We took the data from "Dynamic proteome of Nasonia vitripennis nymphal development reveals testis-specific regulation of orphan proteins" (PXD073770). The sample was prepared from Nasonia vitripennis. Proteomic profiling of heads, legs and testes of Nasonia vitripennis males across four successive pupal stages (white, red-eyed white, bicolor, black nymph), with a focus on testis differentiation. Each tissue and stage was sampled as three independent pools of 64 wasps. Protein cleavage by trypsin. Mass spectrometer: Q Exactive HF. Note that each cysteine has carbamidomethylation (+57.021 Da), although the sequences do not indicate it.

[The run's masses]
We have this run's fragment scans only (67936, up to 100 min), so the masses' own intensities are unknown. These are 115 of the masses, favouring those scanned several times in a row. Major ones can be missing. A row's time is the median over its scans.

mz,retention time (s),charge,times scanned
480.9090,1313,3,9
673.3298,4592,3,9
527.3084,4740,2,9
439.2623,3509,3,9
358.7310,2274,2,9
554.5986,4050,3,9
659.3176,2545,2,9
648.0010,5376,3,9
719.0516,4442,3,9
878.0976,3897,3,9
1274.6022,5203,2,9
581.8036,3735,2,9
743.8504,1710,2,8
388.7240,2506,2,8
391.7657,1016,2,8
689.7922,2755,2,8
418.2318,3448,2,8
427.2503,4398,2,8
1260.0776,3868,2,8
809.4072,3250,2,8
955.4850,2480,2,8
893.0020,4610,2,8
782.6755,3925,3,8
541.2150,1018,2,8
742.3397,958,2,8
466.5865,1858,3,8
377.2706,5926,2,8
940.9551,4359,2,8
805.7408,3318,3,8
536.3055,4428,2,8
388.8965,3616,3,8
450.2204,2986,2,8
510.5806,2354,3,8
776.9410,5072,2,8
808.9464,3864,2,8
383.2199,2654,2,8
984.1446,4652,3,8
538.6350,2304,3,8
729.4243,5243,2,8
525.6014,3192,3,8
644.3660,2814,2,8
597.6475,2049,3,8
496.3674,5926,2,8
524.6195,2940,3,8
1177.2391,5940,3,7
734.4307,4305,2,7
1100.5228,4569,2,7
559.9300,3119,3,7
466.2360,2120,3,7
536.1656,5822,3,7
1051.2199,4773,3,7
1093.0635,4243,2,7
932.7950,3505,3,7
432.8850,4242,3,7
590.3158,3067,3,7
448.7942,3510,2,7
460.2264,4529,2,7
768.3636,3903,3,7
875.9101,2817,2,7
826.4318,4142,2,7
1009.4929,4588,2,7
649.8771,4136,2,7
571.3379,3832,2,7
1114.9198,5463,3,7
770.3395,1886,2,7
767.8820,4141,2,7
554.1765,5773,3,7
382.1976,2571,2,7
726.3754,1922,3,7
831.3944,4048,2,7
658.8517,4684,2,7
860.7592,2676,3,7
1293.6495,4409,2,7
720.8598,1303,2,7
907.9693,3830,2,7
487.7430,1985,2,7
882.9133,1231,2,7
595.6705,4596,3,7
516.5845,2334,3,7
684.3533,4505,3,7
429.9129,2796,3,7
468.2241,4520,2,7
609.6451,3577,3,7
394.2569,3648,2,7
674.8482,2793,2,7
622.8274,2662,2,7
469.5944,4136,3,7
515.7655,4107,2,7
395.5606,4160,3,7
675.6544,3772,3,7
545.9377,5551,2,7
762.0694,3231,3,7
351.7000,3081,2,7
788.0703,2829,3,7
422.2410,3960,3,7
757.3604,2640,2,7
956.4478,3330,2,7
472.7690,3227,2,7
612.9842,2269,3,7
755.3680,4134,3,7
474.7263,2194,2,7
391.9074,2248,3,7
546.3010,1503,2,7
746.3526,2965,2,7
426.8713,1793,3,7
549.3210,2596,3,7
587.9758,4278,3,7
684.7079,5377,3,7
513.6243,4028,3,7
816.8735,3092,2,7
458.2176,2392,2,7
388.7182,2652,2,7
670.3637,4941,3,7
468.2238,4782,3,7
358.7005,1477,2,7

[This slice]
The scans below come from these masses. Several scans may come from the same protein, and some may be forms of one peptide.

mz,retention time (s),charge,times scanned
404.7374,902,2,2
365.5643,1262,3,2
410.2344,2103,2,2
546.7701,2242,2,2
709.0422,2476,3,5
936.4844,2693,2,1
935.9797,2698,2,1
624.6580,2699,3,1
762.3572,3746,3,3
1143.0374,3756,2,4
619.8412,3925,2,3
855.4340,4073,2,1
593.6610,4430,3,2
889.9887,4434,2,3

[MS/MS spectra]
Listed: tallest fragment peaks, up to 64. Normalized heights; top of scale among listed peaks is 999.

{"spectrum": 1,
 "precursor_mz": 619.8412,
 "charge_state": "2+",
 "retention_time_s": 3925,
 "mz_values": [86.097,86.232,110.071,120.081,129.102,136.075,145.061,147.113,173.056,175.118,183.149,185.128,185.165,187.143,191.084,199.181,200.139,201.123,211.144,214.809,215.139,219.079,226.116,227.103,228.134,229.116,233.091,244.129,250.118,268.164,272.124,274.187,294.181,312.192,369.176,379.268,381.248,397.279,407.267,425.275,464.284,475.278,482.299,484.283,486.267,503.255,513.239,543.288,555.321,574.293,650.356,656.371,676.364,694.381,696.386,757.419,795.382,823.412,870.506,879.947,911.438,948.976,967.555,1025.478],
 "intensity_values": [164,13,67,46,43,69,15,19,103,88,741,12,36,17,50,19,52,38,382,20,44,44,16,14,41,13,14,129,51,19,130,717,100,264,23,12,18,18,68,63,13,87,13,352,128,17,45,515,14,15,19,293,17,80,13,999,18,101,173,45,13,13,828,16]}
Best candidate: DGVPITLGPDVR, probability 99%
Protein: Titin (A0A7M7QQV0)
Fragment annotation:
- immonium L/I, 86.10
- a2, 145.06
- b2, 173.06
- y1, 175.12
- int PI-CO, 183.15
- int IT-CO, 187.14
- int PI, 211.14
- int IT, 215.14
- a3, 244.13
- int LGP, 268.16
- b3, 272.12
- y2, 274.19
- int PIT-H2O, 294.18
- int PIT, 312.19
- b4, 369.18
- int PITL, 425.28
- y9-H2O(2+), 475.28
- int PITLG, 482.30
- y9(2+), 484.28
- y4, 486.27
- y5, 543.29
- y6, 656.37
- b7, 696.39
- y7, 757.42
- y8, 870.51
- y9, 967.56

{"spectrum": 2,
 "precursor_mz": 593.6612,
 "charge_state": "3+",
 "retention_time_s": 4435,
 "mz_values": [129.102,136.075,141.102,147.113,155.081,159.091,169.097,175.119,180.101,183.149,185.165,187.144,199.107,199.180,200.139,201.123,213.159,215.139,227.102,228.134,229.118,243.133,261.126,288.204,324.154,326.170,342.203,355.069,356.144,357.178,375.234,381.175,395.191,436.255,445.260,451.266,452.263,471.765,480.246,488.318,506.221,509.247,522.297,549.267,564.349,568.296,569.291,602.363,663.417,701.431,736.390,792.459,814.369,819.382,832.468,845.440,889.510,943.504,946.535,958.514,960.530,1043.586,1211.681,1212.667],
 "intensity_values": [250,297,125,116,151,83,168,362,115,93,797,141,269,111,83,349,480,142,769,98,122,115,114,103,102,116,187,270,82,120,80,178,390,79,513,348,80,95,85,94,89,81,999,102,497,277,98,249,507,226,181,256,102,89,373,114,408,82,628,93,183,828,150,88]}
Best candidate: VIEPEPAPGPEVIYLR, probability 99%
Protein: Titin (A0A7M7QQV0)
Fragment annotation:
- immonium Y, 136.08
- int PA-CO, 141.10
- int PG, 155.08
- int PA, 169.10
- y1, 175.12
- a2, 185.17
- int EP-CO, 199.11
- int EV-CO, 201.12
- b2, 213.16
- int IE-CO, 215.14
- int EP, 227.10
- int EV, 229.12
- int IE, 243.13
- y2, 288.20
- int PEP, 324.15
- int PEV, 326.17
- b3, 342.20
- int EPE, 356.14
- int PGPE, 381.18
- int PEPA, 395.19
- y7-H2O(2+), 436.26
- y7(2+), 445.26
- y3, 451.27
- int PGPEV, 480.25
- y9(2+), 522.30
- int PEPAPG, 549.27
- y4, 564.35
- b5, 568.30
- y5, 663.42
- b7, 736.39
- y6, 792.46
- y7, 889.51
- y8, 946.54
- y9, 1043.59
- y11, 1211.68

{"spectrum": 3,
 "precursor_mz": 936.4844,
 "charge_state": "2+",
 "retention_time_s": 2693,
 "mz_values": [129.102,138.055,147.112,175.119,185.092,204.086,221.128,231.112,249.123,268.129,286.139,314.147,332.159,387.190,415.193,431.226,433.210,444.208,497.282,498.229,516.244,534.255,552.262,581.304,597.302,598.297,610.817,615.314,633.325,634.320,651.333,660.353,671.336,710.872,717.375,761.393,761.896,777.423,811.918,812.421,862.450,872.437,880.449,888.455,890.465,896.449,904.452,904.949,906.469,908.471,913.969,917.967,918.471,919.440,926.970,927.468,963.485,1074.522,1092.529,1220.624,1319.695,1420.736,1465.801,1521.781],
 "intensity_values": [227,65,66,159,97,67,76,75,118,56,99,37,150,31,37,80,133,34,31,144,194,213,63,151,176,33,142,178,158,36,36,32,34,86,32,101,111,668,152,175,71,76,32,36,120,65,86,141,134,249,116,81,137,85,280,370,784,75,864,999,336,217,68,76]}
Best candidate: FTTTTVKEGEPVSFTAR at M+1, probability 99%
Protein: Titin (A0A7M7QQV0)
Fragment annotation:
- y1, 175.12
- a2, 221.13
- b2-H2O, 231.11
- b2, 249.12
- b3-H2O, 332.16
- int PVSF, 431.23
- b4-H2O, 433.21
- int KEGE, 444.21
- b5-H2O, 534.26
- b5, 552.26
- y5, 581.30
- y11(2+), 610.82
- b6-H2O, 633.33
- b6, 651.33
- y12(2+), 660.35
- y13(2+), 710.87
- y14(2+), 761.39
- y14(2+) 13C, 761.90
- y7, 777.42
- y15(2+), 811.92
- y15(2+) 13C, 812.42
- y16(2+), 862.45
- y8-H2O, 888.46
- b8-H2O, 890.47
- y8, 906.47
- b8, 908.47
- prec-H2O(2+), 926.97
- prec-NH3(2+), 927.47
- y9, 963.49
- y10-H2O, 1074.52
- y10, 1092.53
- y11, 1220.62
- y12, 1319.70
- y13, 1420.74
- y14, 1521.78

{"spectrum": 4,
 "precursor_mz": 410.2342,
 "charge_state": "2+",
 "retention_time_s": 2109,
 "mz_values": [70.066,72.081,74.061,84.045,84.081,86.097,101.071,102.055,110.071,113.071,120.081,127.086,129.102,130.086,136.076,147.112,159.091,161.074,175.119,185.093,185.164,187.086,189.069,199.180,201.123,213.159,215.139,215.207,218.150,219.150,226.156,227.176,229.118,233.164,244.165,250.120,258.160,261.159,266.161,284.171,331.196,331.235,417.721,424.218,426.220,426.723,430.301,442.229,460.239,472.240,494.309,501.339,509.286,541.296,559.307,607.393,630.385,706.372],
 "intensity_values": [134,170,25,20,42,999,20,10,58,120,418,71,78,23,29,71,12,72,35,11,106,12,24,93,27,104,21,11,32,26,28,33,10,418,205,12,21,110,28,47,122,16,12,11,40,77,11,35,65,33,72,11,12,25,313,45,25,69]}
Best candidate: LFVESPK, probability 99%
Protein: Titin (A0A7M7QQV0)
Fragment annotation:
- immonium P, 70.07
- immonium V, 72.08
- immonium E-H2O, 84.05
- immonium K-NH3, 84.08
- immonium L/I, 86.10
- immonium E, 102.06
- immonium F, 120.08
- y1-H2O, 129.10
- y1-NH3, 130.09
- y1, 147.11
- int SP, 185.09
- int VE-CO, 201.12
- y2-H2O, 226.16
- int VE, 229.12
- a2, 233.16
- y2, 244.17
- b2, 261.16
- y3, 331.20
- y4-H2O, 442.23
- y4, 460.24
- y5-H2O, 541.30
- y5, 559.31
- y6, 706.37

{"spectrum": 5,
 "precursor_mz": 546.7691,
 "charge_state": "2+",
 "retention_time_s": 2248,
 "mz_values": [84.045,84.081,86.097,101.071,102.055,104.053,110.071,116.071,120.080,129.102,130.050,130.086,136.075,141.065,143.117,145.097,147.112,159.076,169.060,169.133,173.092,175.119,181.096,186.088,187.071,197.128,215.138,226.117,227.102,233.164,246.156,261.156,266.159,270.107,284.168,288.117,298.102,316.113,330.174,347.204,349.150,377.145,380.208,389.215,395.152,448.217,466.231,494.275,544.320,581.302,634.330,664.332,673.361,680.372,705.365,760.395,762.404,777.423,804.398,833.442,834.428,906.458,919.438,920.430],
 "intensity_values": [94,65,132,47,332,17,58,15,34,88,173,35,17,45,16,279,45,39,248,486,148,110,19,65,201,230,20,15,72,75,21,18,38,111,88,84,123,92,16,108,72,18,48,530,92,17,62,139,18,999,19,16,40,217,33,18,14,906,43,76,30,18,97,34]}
Best candidate: EGEPVSFTAR, probability 99%
Protein: Titin (A0A7M7QQV0)
Fragment annotation:
- immonium E-H2O, 84.05
- a1, 102.06
- immonium F, 120.08
- int TA-CO, 145.10
- a2, 159.08
- b2-H2O, 169.06
- int PV-CO, 169.13
- int TA, 173.09
- y1, 175.12
- b2, 187.07
- int PV, 197.13
- int EP, 227.10
- y2, 246.16
- a3, 288.12
- b3-H2O, 298.10
- b3, 316.11
- y3-NH3, 330.17
- y3, 347.20
- y7-H2O(2+), 380.21
- y7(2+), 389.22
- b4-H2O, 395.15
- y4, 494.28
- y5, 581.30
- y6, 680.37
- y7-NH3, 760.40
- y7, 777.42
- y8, 906.46

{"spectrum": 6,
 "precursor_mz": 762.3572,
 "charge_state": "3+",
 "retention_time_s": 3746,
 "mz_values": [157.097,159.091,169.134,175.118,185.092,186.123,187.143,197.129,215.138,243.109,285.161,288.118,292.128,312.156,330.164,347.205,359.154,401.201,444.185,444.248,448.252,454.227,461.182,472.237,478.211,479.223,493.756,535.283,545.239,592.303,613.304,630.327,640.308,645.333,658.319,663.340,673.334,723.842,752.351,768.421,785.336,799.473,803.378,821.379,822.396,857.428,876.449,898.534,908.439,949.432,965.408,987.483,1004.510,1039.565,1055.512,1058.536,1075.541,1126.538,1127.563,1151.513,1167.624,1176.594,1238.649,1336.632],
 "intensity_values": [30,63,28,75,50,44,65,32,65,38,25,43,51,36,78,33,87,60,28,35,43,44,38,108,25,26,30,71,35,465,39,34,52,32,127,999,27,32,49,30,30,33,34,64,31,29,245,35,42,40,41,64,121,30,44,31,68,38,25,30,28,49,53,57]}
Best candidate: LTDAAWYQCTAQNVAGSTATR, probability 99%
Protein: Titin (A0A7M7QQV0)
Fragment annotation:
- immonium W, 159.09
- y1, 175.12
- a2, 187.14
- b2-H2O, 197.13
- b2, 215.14
- int QN, 243.11
- int TDA, 288.12
- int YQ, 292.13
- b3-H2O, 312.16
- b3, 330.16
- y3, 347.21
- int TDAA, 359.15
- b4, 401.20
- int DAAW, 444.19
- y4, 448.25
- b5-H2O, 454.23
- int QCTA, 461.18
- b5, 472.24
- y10-H2O(2+), 493.76
- y5, 535.28
- y6, 592.30
- a6, 630.33
- b6-H2O, 640.31
- y7-H2O, 645.33
- b6, 658.32
- y7, 663.34
- y14-H2O(2+), 723.84
- b7-H2O, 803.38
- b7, 821.38
- y9, 876.45
- b8, 949.43
- y10-NH3, 987.48
- y10, 1004.51
- y11, 1075.54
- y12, 1176.59
- y13, 1336.63

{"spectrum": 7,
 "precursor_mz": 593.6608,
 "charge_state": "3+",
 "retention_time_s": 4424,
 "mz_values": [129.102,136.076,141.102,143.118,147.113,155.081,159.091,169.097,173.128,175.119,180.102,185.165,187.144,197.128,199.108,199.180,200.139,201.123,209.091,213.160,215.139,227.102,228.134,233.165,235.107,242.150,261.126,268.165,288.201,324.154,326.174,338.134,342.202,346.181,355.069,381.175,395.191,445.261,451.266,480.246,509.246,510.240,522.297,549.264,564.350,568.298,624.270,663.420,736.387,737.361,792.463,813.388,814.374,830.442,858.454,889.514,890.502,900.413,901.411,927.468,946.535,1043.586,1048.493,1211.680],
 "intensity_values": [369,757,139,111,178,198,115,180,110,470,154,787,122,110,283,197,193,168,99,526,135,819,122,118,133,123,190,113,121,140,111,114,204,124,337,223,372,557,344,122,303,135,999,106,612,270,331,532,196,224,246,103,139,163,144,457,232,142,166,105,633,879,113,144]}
The same precursor as scan 2 and at about the same time. Recurring here: that scan's y5, y6, y7, y7(2+), y8, y9, y9(2+) and y11.
Best candidate: VIEPEPAPGPEVIYLR, probability 99%
Protein: Titin (A0A7M7QQV0)
Fragment annotation:
- immonium Y, 136.08
- int PA-CO, 141.10
- int PG, 155.08
- int PA, 169.10
- y1, 175.12
- a2, 185.17
- int EP-CO, 199.11
- int EP-H2O, 209.09
- b2, 213.16
- int EP, 227.10
- y2, 288.20
- int PEP, 324.15
- int PEV, 326.17
- b3, 342.20
- int PGPE, 381.18
- int PEPA, 395.19
- y7(2+), 445.26
- y3, 451.27
- int PGPEV, 480.25
- y9(2+), 522.30
- int PEPAPG, 549.26
- y4, 564.35
- b5, 568.30
- y5, 663.42
- b7, 736.39
- y6, 792.46
- y7, 889.51
- y8, 946.54
- y9, 1043.59
- y11, 1211.68

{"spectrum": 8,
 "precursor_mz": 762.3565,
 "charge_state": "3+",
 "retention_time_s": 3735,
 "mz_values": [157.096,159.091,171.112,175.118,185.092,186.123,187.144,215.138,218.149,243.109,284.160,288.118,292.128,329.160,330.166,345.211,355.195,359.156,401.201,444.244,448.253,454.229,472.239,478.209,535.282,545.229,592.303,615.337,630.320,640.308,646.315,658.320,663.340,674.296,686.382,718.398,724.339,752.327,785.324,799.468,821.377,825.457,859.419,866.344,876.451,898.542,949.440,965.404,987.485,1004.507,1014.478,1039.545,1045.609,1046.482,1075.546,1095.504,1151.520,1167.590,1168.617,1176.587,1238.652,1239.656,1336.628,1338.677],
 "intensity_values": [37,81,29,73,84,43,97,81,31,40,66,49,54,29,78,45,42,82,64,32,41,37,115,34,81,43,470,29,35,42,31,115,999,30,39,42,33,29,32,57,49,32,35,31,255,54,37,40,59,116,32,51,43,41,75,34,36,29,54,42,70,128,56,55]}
Same precursor as scan 6 and at about the same time. The peaks in common include that scan's y5, y6, y7, y9, y10, y11, y12 and y13.
Best candidate: LTDAAWYQCTAQNVAGSTATR, probability 99%
Protein: Titin (A0A7M7QQV0)
Fragment annotation:
- immonium W, 159.09
- int VA, 171.11
- y1, 175.12
- a2, 187.14
- b2, 215.14
- int QN, 243.11
- int TDA, 288.12
- int YQ, 292.13
- int AAW, 329.16
- b3, 330.17
- int TDAA, 359.16
- b4, 401.20
- a5, 444.24
- y4, 448.25
- b5-H2O, 454.23
- b5, 472.24
- int WYQ, 478.21
- y5, 535.28
- y6, 592.30
- a6, 630.32
- b6-H2O, 640.31
- y7-NH3, 646.32
- b6, 658.32
- y7, 663.34
- b7, 821.38
- y9-NH3, 859.42
- y9, 876.45
- b8, 949.44
- y10-NH3, 987.49
- y10, 1004.51
- y11, 1075.55
- y12, 1176.59
- y13, 1336.63

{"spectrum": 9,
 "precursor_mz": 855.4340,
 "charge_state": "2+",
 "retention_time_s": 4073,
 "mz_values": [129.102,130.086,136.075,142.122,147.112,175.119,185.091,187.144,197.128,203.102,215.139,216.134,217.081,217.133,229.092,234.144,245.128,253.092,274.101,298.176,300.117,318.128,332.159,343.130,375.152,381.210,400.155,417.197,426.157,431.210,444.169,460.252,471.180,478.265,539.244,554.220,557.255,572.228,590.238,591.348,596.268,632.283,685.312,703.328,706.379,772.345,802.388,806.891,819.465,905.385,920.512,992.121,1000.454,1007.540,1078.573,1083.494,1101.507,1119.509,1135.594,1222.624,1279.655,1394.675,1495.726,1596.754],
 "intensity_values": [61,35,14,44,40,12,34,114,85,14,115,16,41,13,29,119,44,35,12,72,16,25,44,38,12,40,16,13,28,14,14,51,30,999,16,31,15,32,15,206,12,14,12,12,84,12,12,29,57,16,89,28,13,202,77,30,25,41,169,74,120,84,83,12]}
Best candidate: ITTDGSGASTLDIPFSK, probability 99%
Protein: Titin (A0A7M7QQV0)
Fragment annotation:
- y1-H2O, 129.10
- y1-NH3, 130.09
- y1, 147.11
- int TT-H2O, 185.09
- a2, 187.14
- b2-H2O, 197.13
- int TT, 203.10
- b2, 215.14
- y2-H2O, 216.13
- int TD, 217.08
- int PF-CO, 217.13
- y2, 234.14
- int PF, 245.13
- int TDG, 274.10
- b3-H2O, 298.18
- int TTD-H2O, 300.12
- int TTD, 318.13
- int PFS, 332.16
- int TTDG, 375.15
- y3, 381.21
- int STLD, 417.20
- b4, 431.21
- y4-H2O, 460.25
- y4, 478.27
- b6-H2O, 557.26
- y5, 591.35
- b7, 632.28
- b8-H2O, 685.31
- b8, 703.33
- y6, 706.38
- b9-H2O, 772.35
- y7, 819.47
- y8, 920.51
- y9, 1007.54
- y10, 1078.57
- b12-H2O, 1101.51
- b12, 1119.51
- y11, 1135.59
- y12, 1222.62
- y13, 1279.66
- y14, 1394.68
- y15, 1495.73
- y16, 1596.75

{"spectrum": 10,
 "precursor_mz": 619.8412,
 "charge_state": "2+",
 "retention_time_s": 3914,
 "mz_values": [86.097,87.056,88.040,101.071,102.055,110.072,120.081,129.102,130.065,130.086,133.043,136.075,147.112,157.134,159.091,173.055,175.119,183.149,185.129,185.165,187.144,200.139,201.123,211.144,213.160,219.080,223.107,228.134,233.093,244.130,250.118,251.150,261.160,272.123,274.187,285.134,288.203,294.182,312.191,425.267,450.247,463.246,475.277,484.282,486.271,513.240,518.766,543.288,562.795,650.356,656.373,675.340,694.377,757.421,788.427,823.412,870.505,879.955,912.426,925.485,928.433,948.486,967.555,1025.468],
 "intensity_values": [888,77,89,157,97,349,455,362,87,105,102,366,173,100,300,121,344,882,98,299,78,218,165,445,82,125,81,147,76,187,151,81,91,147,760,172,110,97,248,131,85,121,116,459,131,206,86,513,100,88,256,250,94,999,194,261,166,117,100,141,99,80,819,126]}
Same precursor as scan 1 and at about the same time. The peaks in common include scan 1's y2, y4, y5, y6, y7, y8, y9 and y9(2+).
Best candidate: DGVPITLGPDVR, probability 99%
Protein: Titin (A0A7M7QQV0)
Fragment annotation:
- immonium L/I, 86.10
- a1, 88.04
- b2, 173.06
- y1, 175.12
- int PI-CO, 183.15
- int PI, 211.14
- a3, 244.13
- b3, 272.12
- y2, 274.19
- int PIT-H2O, 294.18
- int PIT, 312.19
- y9-H2O(2+), 475.28
- y9(2+), 484.28
- y4, 486.27
- y5, 543.29
- y6, 656.37
- y7, 757.42
- y8, 870.51
- y9, 967.56

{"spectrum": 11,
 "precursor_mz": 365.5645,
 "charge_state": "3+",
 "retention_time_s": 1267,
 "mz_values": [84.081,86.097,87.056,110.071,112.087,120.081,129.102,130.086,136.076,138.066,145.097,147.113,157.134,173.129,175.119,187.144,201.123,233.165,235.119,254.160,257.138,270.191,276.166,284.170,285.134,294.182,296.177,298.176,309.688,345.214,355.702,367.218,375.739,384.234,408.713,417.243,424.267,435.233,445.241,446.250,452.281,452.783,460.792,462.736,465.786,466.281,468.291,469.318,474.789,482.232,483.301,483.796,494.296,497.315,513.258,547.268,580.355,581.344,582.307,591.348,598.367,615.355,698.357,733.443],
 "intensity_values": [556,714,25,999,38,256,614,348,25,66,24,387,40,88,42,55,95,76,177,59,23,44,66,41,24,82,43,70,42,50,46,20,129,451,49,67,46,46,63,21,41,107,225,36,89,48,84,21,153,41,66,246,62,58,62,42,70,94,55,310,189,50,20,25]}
Best candidate: RLNLPRPTK, probability 99%
Protein: Titin (A0A7M7QQV0)
Fragment annotation:
- immonium K-NH3, 84.08
- immonium L/I, 86.10
- immonium N, 87.06
- immonium R-NH3, 112.09
- y1-H2O, 129.10
- y1-NH3, 130.09
- y1, 147.11
- b2, 270.19
- y3, 345.21
- b6(2+), 375.74
- b3, 384.23
- b7(2+), 424.27
- y8-H2O(2+), 460.79
- b8-H2O(2+), 465.79
- b8-NH3(2+), 466.28
- b8(2+), 474.79
- y4-H2O, 483.30
- b4, 497.32
- y5-H2O, 580.36
- y5-NH3, 581.34
- y5, 598.37
- b6-NH3, 733.44

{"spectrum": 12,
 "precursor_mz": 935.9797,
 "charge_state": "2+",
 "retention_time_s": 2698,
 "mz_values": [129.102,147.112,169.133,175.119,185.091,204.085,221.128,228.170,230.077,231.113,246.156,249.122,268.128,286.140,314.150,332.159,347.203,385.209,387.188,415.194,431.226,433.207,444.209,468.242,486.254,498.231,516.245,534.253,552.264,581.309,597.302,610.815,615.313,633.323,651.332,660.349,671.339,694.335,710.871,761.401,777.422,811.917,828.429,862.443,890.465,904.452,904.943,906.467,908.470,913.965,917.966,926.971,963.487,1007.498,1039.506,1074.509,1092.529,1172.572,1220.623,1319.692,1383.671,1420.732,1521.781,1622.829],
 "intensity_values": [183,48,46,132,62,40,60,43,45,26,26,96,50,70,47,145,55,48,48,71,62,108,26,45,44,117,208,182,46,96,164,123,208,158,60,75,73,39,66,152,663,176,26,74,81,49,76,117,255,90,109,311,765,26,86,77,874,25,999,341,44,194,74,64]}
Relative to scan 5, this peptide measures about 778.42 Da heavier. The peaks in common include scan 5's y1, y2, y3, y5, y7 and y8.
Best candidate: FTTTTVKEGEPVSFTAR, probability 99%
Protein: Titin (A0A7M7QQV0)
Fragment annotation:
- y1, 175.12
- a2, 221.13
- int VK, 228.17
- b2-H2O, 231.11
- y2, 246.16
- b2, 249.12
- b3-H2O, 332.16
- y3, 347.20
- int PVSF, 431.23
- b4-H2O, 433.21
- int KEGE, 444.21
- b5-H2O, 534.25
- b5, 552.26
- y5, 581.31
- y11(2+), 610.82
- b6-H2O, 633.32
- b6, 651.33
- y12(2+), 660.35
- y13(2+), 710.87
- y14(2+), 761.40
- y7, 777.42
- y15(2+), 811.92
- y16(2+), 862.44
- b8-H2O, 890.47
- y8, 906.47
- b8, 908.47
- prec-H2O(2+), 926.97
- y9, 963.49
- y10-H2O, 1074.51
- y10, 1092.53
- y11, 1220.62
- y12, 1319.69
- y13, 1420.73
- y14, 1521.78
- y15, 1622.83

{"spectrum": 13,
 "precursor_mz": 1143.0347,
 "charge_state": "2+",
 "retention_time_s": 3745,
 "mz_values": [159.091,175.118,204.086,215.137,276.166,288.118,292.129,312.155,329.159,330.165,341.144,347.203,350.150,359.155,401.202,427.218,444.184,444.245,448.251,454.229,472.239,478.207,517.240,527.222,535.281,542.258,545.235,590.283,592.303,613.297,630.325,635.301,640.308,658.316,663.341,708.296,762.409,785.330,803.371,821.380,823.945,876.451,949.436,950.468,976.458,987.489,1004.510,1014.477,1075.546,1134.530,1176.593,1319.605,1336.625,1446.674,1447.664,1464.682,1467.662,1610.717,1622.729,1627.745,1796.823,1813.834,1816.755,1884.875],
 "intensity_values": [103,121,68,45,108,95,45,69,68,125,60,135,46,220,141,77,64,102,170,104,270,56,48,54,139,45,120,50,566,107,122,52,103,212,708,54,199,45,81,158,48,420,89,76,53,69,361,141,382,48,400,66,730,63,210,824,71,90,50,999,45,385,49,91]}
The same neutral mass as scan 6, in a different charge state and at about the same time. Shared peaks include that scan's y5, y6, y7, y9, y10, y11, y12 and y13.
Best candidate: LTDAAWYQCTAQNVAGSTATR, probability 99%
Protein: Titin (A0A7M7QQV0)
Fragment annotation:
- immonium W, 159.09
- y1, 175.12
- b2, 215.14
- y2, 276.17
- int TDA, 288.12
- int YQ, 292.13
- b3-H2O, 312.16
- int AAW, 329.16
- b3, 330.17
- y3, 347.20
- int WY, 350.15
- int TDAA, 359.16
- b4, 401.20
- int DAAW, 444.18
- a5, 444.25
- y4, 448.25
- b5-H2O, 454.23
- b5, 472.24
- int WYQ, 478.21
- y5, 535.28
- y6, 592.30
- a6, 630.33
- b6-H2O, 640.31
- b6, 658.32
- y7, 663.34
- y8, 762.41
- b7-H2O, 803.37
- b7, 821.38
- y9, 876.45
- b8, 949.44
- y10-NH3, 987.49
- y10, 1004.51
- y11, 1075.55
- y12, 1176.59
- y13-NH3, 1319.61
- y13, 1336.63
- y14-H2O, 1446.67
- y14-NH3, 1447.66
- y14, 1464.68
- y15-NH3, 1610.72
- b14, 1622.73
- y15, 1627.75
- y16, 1813.83
- y17, 1884.88

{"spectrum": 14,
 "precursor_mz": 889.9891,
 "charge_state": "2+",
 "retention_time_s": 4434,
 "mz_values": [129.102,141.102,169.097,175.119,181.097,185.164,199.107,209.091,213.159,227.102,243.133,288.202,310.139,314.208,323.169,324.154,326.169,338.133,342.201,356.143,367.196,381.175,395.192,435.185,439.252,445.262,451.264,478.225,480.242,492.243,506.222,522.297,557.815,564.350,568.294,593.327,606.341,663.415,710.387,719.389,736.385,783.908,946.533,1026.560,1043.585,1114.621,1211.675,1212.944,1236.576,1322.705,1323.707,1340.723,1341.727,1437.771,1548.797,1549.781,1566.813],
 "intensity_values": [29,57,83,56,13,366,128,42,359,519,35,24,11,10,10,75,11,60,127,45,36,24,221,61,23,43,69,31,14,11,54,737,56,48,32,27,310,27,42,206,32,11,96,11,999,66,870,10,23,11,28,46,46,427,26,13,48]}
The same neutral mass as scan 2, at another charge and at about the same time. The peaks in common include that scan's y2, y3, y4, y5, y8, y9, y9(2+) and y11.
Best candidate: VIEPEPAPGPEVIYLR, probability 99%
Protein: Titin (A0A7M7QQV0)
Fragment annotation:
- int PA-CO, 141.10
- int PA, 169.10
- y1, 175.12
- a2, 185.16
- int EP-CO, 199.11
- int EP-H2O, 209.09
- b2, 213.16
- int EP, 227.10
- int IE, 243.13
- y2, 288.20
- a3, 314.21
- int PAPG, 323.17
- int PEP, 324.15
- int PEV, 326.17
- int EPE-H2O, 338.13
- b3, 342.20
- int EPE, 356.14
- int PGPE, 381.18
- int PEPA, 395.19
- b4, 439.25
- y3, 451.26
- int PGPEV, 480.24
- int PEPAP, 492.24
- y9(2+), 522.30
- y10(2+), 557.82
- y4, 564.35
- b5, 568.29
- int PGPEVI, 593.33
- y11(2+), 606.34
- y5, 663.42
- y13-H2O(2+), 710.39
- y13(2+), 719.39
- b7, 736.39
- y14(2+), 783.91
- y8, 946.53
- y9-NH3, 1026.56
- y9, 1043.59
- y10, 1114.62
- y11, 1211.68
- y12-H2O, 1322.71
- y12, 1340.72
- y12 13C, 1341.73
- y13, 1437.77
- y14-H2O, 1548.80
- y14-NH3, 1549.78
- y14, 1566.81

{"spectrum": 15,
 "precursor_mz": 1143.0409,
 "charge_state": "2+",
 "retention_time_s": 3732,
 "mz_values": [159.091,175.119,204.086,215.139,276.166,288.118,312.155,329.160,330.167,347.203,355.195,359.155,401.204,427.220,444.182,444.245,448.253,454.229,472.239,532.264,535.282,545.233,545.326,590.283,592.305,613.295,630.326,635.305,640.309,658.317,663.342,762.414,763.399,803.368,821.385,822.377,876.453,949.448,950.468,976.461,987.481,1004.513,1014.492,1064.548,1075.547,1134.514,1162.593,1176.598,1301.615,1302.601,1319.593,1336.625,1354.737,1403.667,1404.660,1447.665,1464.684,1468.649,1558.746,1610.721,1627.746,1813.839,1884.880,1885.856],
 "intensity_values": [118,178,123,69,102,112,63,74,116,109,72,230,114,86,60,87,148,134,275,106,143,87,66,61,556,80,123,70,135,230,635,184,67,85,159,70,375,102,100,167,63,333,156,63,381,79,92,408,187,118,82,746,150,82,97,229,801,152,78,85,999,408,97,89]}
The same precursor as scan 13 and at about the same time. Recurring here: scan 13's y10, y11, y12, y13, y14, y15, y16 and y17.
Best candidate: LTDAAWYQCTAQNVAGSTATR, probability 90%
Protein: Titin (A0A7M7QQV0)
Fragment annotation:
- immonium W, 159.09
- y1, 175.12
- b2, 215.14
- y2, 276.17
- int TDA, 288.12
- b3-H2O, 312.16
- int AAW, 329.16
- b3, 330.17
- y3, 347.20
- int TDAA, 359.16
- b4, 401.20
- a5, 444.25
- y4, 448.25
- b5-H2O, 454.23
- b5, 472.24
- y5, 535.28
- y6, 592.31
- a6, 630.33
- b6-H2O, 640.31
- b6, 658.32
- y7, 663.34
- y8, 762.41
- b7-H2O, 803.37
- b7, 821.39
- y9, 876.45
- b8, 949.45
- y10-NH3, 987.48
- y10, 1004.51
- y11, 1075.55
- prec-NH3(2+), 1134.51
- y12, 1176.60
- y13-NH3, 1319.59
- y13, 1336.63
- y14-NH3, 1447.67
- y14, 1464.68
- y15-NH3, 1610.72
- y15, 1627.75
- y16, 1813.84
- y17, 1884.88

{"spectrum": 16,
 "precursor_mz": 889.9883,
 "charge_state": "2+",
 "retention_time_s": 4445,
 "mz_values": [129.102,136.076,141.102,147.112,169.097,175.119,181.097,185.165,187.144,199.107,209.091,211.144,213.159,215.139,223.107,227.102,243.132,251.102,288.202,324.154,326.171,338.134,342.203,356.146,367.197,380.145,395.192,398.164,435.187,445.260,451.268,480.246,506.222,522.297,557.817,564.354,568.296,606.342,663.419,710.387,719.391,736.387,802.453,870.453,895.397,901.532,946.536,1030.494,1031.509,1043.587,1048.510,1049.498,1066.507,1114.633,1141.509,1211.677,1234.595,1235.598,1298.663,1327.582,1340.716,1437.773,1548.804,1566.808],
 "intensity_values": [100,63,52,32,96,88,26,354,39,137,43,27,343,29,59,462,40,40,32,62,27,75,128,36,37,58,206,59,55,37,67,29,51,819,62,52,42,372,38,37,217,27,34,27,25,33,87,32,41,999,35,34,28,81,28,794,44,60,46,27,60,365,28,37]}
Same neutral mass as scan 2, at another charge and at about the same time. The peaks in common include scan 2's y2, y3, y4, y5, y8, y9, y9(2+) and y11.
Best candidate: VIEPEPAPGPEVIYLR, probability 99%
Protein: Titin (A0A7M7QQV0)
Fragment annotation:
- immonium Y, 136.08
- int PA-CO, 141.10
- int PA, 169.10
- y1, 175.12
- a2, 185.17
- int EP-CO, 199.11
- int EP-H2O, 209.09
- b2, 213.16
- int IE-CO, 215.14
- int EP, 227.10
- int IE, 243.13
- y2, 288.20
- int PEP, 324.15
- int PEV, 326.17
- int EPE-H2O, 338.13
- b3, 342.20
- int EPE, 356.15
- int PEPA, 395.19
- y3, 451.27
- int PGPEV, 480.25
- y9(2+), 522.30
- y10(2+), 557.82
- y4, 564.35
- b5, 568.30
- y11(2+), 606.34
- y5, 663.42
- y13-H2O(2+), 710.39
- y13(2+), 719.39
- b7, 736.39
- y8, 946.54
- y9, 1043.59
- y10, 1114.63
- y11, 1211.68
- y12, 1340.72
- y13, 1437.77
- y14-H2O, 1548.80
- y14, 1566.81

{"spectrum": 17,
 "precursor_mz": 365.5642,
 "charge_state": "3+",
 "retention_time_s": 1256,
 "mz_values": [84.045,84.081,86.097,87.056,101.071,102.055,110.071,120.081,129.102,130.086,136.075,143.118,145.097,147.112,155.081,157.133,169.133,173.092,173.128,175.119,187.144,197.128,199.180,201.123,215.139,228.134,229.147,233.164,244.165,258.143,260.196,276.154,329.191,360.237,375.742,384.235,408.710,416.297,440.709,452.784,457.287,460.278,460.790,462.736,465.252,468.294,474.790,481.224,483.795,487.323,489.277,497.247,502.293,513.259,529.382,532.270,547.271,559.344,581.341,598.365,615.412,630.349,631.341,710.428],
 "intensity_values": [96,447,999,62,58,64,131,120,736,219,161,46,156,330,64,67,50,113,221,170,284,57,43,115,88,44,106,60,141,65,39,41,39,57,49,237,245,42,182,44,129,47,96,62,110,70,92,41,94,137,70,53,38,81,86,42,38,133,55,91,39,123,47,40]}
Same precursor as scan 11 and at about the same time. The peaks in common include that scan's b3, b6(2+), b8(2+), y1 and y5.
Best candidate: RLNLPRPTK, probability 99%
Protein: Titin (A0A7M7QQV0)
Fragment annotation:
- immonium K-NH3, 84.08
- immonium L/I, 86.10
- immonium N, 87.06
- y1-H2O, 129.10
- y1-NH3, 130.09
- y1, 147.11
- b6(2+), 375.74
- b3, 384.24
- y8-H2O(2+), 460.79
- b8(2+), 474.79
- y5-NH3, 581.34
- y5, 598.37

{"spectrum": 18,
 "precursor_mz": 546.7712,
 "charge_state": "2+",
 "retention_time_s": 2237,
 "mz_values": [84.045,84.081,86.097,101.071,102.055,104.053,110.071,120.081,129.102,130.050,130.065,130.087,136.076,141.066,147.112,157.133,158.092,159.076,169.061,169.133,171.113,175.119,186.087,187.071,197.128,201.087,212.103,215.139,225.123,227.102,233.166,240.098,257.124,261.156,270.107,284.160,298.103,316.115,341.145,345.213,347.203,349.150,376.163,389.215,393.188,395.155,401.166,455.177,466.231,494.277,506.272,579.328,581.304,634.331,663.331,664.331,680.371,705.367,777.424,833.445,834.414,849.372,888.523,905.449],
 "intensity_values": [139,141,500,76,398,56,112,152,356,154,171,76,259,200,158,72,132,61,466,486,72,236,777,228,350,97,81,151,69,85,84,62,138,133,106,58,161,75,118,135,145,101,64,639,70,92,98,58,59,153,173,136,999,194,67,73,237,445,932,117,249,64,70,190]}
The same precursor as scan 5 and at about the same time. Recurring here: scan 5's b2, b3, y1, y3, y5, y6, y7 and y7(2+).
Best candidate: EGEPVSFTAR, probability 99%
Protein: Titin (A0A7M7QQV0)
Fragment annotation:
- immonium E-H2O, 84.05
- a1, 102.06
- immonium F, 120.08
- y1-NH3, 158.09
- a2, 159.08
- b2-H2O, 169.06
- y1, 175.12
- b2, 187.07
- int PVS, 284.16
- b3-H2O, 298.10
- b3, 316.12
- y3, 347.20
- y7(2+), 389.22
- b4-H2O, 395.16
- y5, 581.30
- y6, 680.37
- y7, 777.42

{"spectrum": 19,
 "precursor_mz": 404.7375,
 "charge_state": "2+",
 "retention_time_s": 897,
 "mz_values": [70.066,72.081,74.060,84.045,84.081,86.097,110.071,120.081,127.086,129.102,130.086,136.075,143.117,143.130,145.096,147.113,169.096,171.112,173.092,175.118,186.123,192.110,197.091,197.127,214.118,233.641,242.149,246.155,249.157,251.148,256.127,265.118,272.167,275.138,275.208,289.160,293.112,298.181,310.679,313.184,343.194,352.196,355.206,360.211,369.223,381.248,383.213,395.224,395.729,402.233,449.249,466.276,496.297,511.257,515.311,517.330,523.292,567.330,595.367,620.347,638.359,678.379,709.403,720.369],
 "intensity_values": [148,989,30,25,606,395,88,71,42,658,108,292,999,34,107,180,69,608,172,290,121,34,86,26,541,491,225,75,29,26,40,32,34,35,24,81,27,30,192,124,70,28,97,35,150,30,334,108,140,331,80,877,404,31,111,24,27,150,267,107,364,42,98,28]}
Best candidate: AVATPPPR, probability 99%
Protein: Titin (A0A7M7QQV0)
Fragment annotation:
- immonium P, 70.07
- immonium V, 72.08
- immonium T, 74.06
- a2, 143.12
- int AT-CO, 145.10
- b2, 171.11
- int AT, 173.09
- y1, 175.12
- y4(2+), 233.64
- b3, 242.15
- y2, 272.17
- y6-H2O(2+), 310.68
- b4, 343.19
- y3-NH3, 352.20
- y7-H2O(2+), 360.21
- y3, 369.22
- prec-H2O(2+), 395.73
- y4-NH3, 449.25
- y4, 466.28
- y6-H2O, 620.35
- y6, 638.36

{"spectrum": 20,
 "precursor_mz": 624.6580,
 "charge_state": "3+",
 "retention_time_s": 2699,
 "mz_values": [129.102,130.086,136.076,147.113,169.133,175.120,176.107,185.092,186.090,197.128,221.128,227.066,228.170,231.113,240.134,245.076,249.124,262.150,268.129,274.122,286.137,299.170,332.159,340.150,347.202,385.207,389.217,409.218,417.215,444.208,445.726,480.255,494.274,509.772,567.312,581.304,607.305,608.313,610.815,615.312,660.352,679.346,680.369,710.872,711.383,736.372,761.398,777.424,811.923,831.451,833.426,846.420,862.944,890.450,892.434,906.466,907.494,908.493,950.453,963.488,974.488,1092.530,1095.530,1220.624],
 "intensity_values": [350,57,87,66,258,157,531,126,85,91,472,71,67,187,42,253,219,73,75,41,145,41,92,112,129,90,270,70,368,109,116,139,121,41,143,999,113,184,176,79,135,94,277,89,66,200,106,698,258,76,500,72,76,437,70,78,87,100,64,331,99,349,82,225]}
Best candidate: FTTTTVKEGEPVSFTAR at M+1, probability 99%
Protein: Titin (A0A7M7QQV0)
Fragment annotation:
- int PV-CO, 169.13
- y1, 175.12
- int PV, 197.13
- a2, 221.13
- int VK, 228.17
- b2-H2O, 231.11
- b2, 249.12
- b3-H2O, 332.16
- y3, 347.20
- y7(2+), 389.22
- int KEGE, 444.21
- y4, 494.27
- y5, 581.30
- y11(2+), 610.82
- y12(2+), 660.35
- y6, 680.37
- y13(2+), 710.87
- y14(2+), 761.40
- y7, 777.42
- y15(2+), 811.92
- y8, 906.47
- y9, 963.49
- y10, 1092.53
- y11, 1220.62

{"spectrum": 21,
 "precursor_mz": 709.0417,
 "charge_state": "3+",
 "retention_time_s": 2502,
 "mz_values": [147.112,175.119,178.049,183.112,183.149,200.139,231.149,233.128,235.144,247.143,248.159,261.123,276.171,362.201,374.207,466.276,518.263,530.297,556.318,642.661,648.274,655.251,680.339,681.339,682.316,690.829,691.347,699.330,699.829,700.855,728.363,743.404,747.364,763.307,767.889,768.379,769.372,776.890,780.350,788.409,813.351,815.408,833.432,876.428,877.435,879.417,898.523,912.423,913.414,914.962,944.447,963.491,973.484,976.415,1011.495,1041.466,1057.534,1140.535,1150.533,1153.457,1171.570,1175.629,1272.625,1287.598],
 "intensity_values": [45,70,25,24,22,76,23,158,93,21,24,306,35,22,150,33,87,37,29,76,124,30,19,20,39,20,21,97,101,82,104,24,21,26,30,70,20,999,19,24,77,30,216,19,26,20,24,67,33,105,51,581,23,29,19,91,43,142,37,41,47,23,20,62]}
Best candidate: AKPYLPPSEEDRIYPPPR, probability 90%
Protein: Titin (A0A7M7QQV0)
Fragment annotation:
- y1, 175.12
- b2-NH3, 183.11
- b2, 200.14
- int PY-CO, 233.13
- int PY, 261.12
- int PYL, 374.21
- y4, 466.28
- b5-NH3, 556.32
- y16(3+), 642.66
- y12(2+), 728.36
- y13-H2O(2+), 767.89
- y13-NH3(2+), 768.38
- y13(2+), 776.89
- y14(2+), 833.43
- y7, 898.52
- y15(2+), 914.96
- y16(2+), 963.49
Likely co-fragmented peptide: KFVEVMTEYNR (2+, m/z 708.36): b2 276.17, y5 682.32, y6 813.35, y7 912.42, y8 1041.47, y9 1140.54, y10 1287.60

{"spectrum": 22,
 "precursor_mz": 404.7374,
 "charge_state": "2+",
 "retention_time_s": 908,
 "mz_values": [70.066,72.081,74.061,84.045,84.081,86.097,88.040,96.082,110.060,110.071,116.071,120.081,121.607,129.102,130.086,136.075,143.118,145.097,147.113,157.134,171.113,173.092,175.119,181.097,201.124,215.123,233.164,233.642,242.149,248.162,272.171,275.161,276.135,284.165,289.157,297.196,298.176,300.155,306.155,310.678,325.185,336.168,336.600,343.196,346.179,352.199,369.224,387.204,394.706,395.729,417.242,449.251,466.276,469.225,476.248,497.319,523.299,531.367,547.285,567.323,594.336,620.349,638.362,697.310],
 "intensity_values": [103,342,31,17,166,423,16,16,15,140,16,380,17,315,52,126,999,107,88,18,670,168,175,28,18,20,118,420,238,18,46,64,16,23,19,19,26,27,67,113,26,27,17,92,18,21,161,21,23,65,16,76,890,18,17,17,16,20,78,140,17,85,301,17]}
Same precursor as scan 19 and at about the same time. The peaks in common include scan 19's b3, b4, y1, y2, y3, y4, y4(2+) and y6.
Best candidate: AVATPPPR, probability 99%
Protein: Titin (A0A7M7QQV0)
Fragment annotation:
- immonium P, 70.07
- immonium V, 72.08
- immonium T, 74.06
- a2, 143.12
- int AT-CO, 145.10
- b2, 171.11
- int AT, 173.09
- y1, 175.12
- y4(2+), 233.64
- b3, 242.15
- y2, 272.17
- y5-H2O(2+), 275.16
- y5(2+), 284.17
- y6-H2O(2+), 310.68
- b4-H2O, 325.19
- b4, 343.20
- y3-NH3, 352.20
- y3, 369.22
- prec-H2O(2+), 395.73
- y4-NH3, 449.25
- y4, 466.28
- y5, 567.32
- y6-H2O, 620.35
- y6, 638.36

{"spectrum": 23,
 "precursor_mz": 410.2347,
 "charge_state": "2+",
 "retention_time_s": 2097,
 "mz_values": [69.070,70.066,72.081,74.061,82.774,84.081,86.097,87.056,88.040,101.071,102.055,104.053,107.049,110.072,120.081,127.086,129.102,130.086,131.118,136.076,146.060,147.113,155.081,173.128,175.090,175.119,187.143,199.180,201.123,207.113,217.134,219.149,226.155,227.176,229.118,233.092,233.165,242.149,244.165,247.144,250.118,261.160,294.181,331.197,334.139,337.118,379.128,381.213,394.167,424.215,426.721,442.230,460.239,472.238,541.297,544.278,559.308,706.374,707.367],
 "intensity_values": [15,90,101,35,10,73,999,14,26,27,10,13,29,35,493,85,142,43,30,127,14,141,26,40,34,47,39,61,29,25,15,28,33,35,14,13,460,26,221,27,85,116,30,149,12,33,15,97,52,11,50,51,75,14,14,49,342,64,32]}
The same precursor as scan 4 and at about the same time. The peaks in common include that scan's b2, y1, y2, y3, y4, y5 and y6.
Best candidate: LFVESPK, probability 99%
Protein: Titin (A0A7M7QQV0)
Fragment annotation:
- immonium P, 70.07
- immonium V, 72.08
- immonium K-NH3, 84.08
- immonium L/I, 86.10
- immonium E, 102.06
- immonium F, 120.08
- y1-H2O, 129.10
- y1-NH3, 130.09
- y1, 147.11
- int VE-CO, 201.12
- int FV-CO, 219.15
- y2-H2O, 226.16
- int VE, 229.12
- a2, 233.17
- y2, 244.17
- int FV, 247.14
- b2, 261.16
- y3, 331.20
- y4-H2O, 442.23
- y4, 460.24
- y5-H2O, 541.30
- y5, 559.31
- y6, 706.37

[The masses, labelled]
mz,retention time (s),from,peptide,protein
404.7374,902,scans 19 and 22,AVATPPPR,Titin (A0A7M7QQV0)
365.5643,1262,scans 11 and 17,RLNLPRPTK,Titin (A0A7M7QQV0)
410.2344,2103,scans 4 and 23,LFVESPK,Titin (A0A7M7QQV0)
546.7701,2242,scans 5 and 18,EGEPVSFTAR,Titin (A0A7M7QQV0)
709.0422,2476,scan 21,AKPYLPPSEEDRIYPPPR,Titin (A0A7M7QQV0)
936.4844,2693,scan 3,FTTTTVKEGEPVSFTAR at M+1,Titin (A0A7M7QQV0)
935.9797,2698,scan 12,FTTTTVKEGEPVSFTAR,Titin (A0A7M7QQV0)
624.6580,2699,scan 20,FTTTTVKEGEPVSFTAR at M+1,Titin (A0A7M7QQV0)
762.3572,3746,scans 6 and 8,LTDAAWYQCTAQNVAGSTATR,Titin (A0A7M7QQV0)
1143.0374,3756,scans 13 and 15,LTDAAWYQCTAQNVAGSTATR,Titin (A0A7M7QQV0)
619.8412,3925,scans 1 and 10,DGVPITLGPDVR,Titin (A0A7M7QQV0)
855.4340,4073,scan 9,ITTDGSGASTLDIPFSK,Titin (A0A7M7QQV0)
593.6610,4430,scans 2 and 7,VIEPEPAPGPEVIYLR,Titin (A0A7M7QQV0)
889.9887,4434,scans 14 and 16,VIEPEPAPGPEVIYLR,Titin (A0A7M7QQV0)

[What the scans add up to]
- Scans 1, 2, 3, 4, 5, 6, 7, 8, 9, 10, 11, 12, 13, 14, 15, 16, 17, 18, 19, 20, 21, 22 and 23: 10 peptides of Titin (A0A7M7QQV0). These scans cover residues 465-489, 495-544, 547-553, 562-586 and 591-608 of its 20151 residues.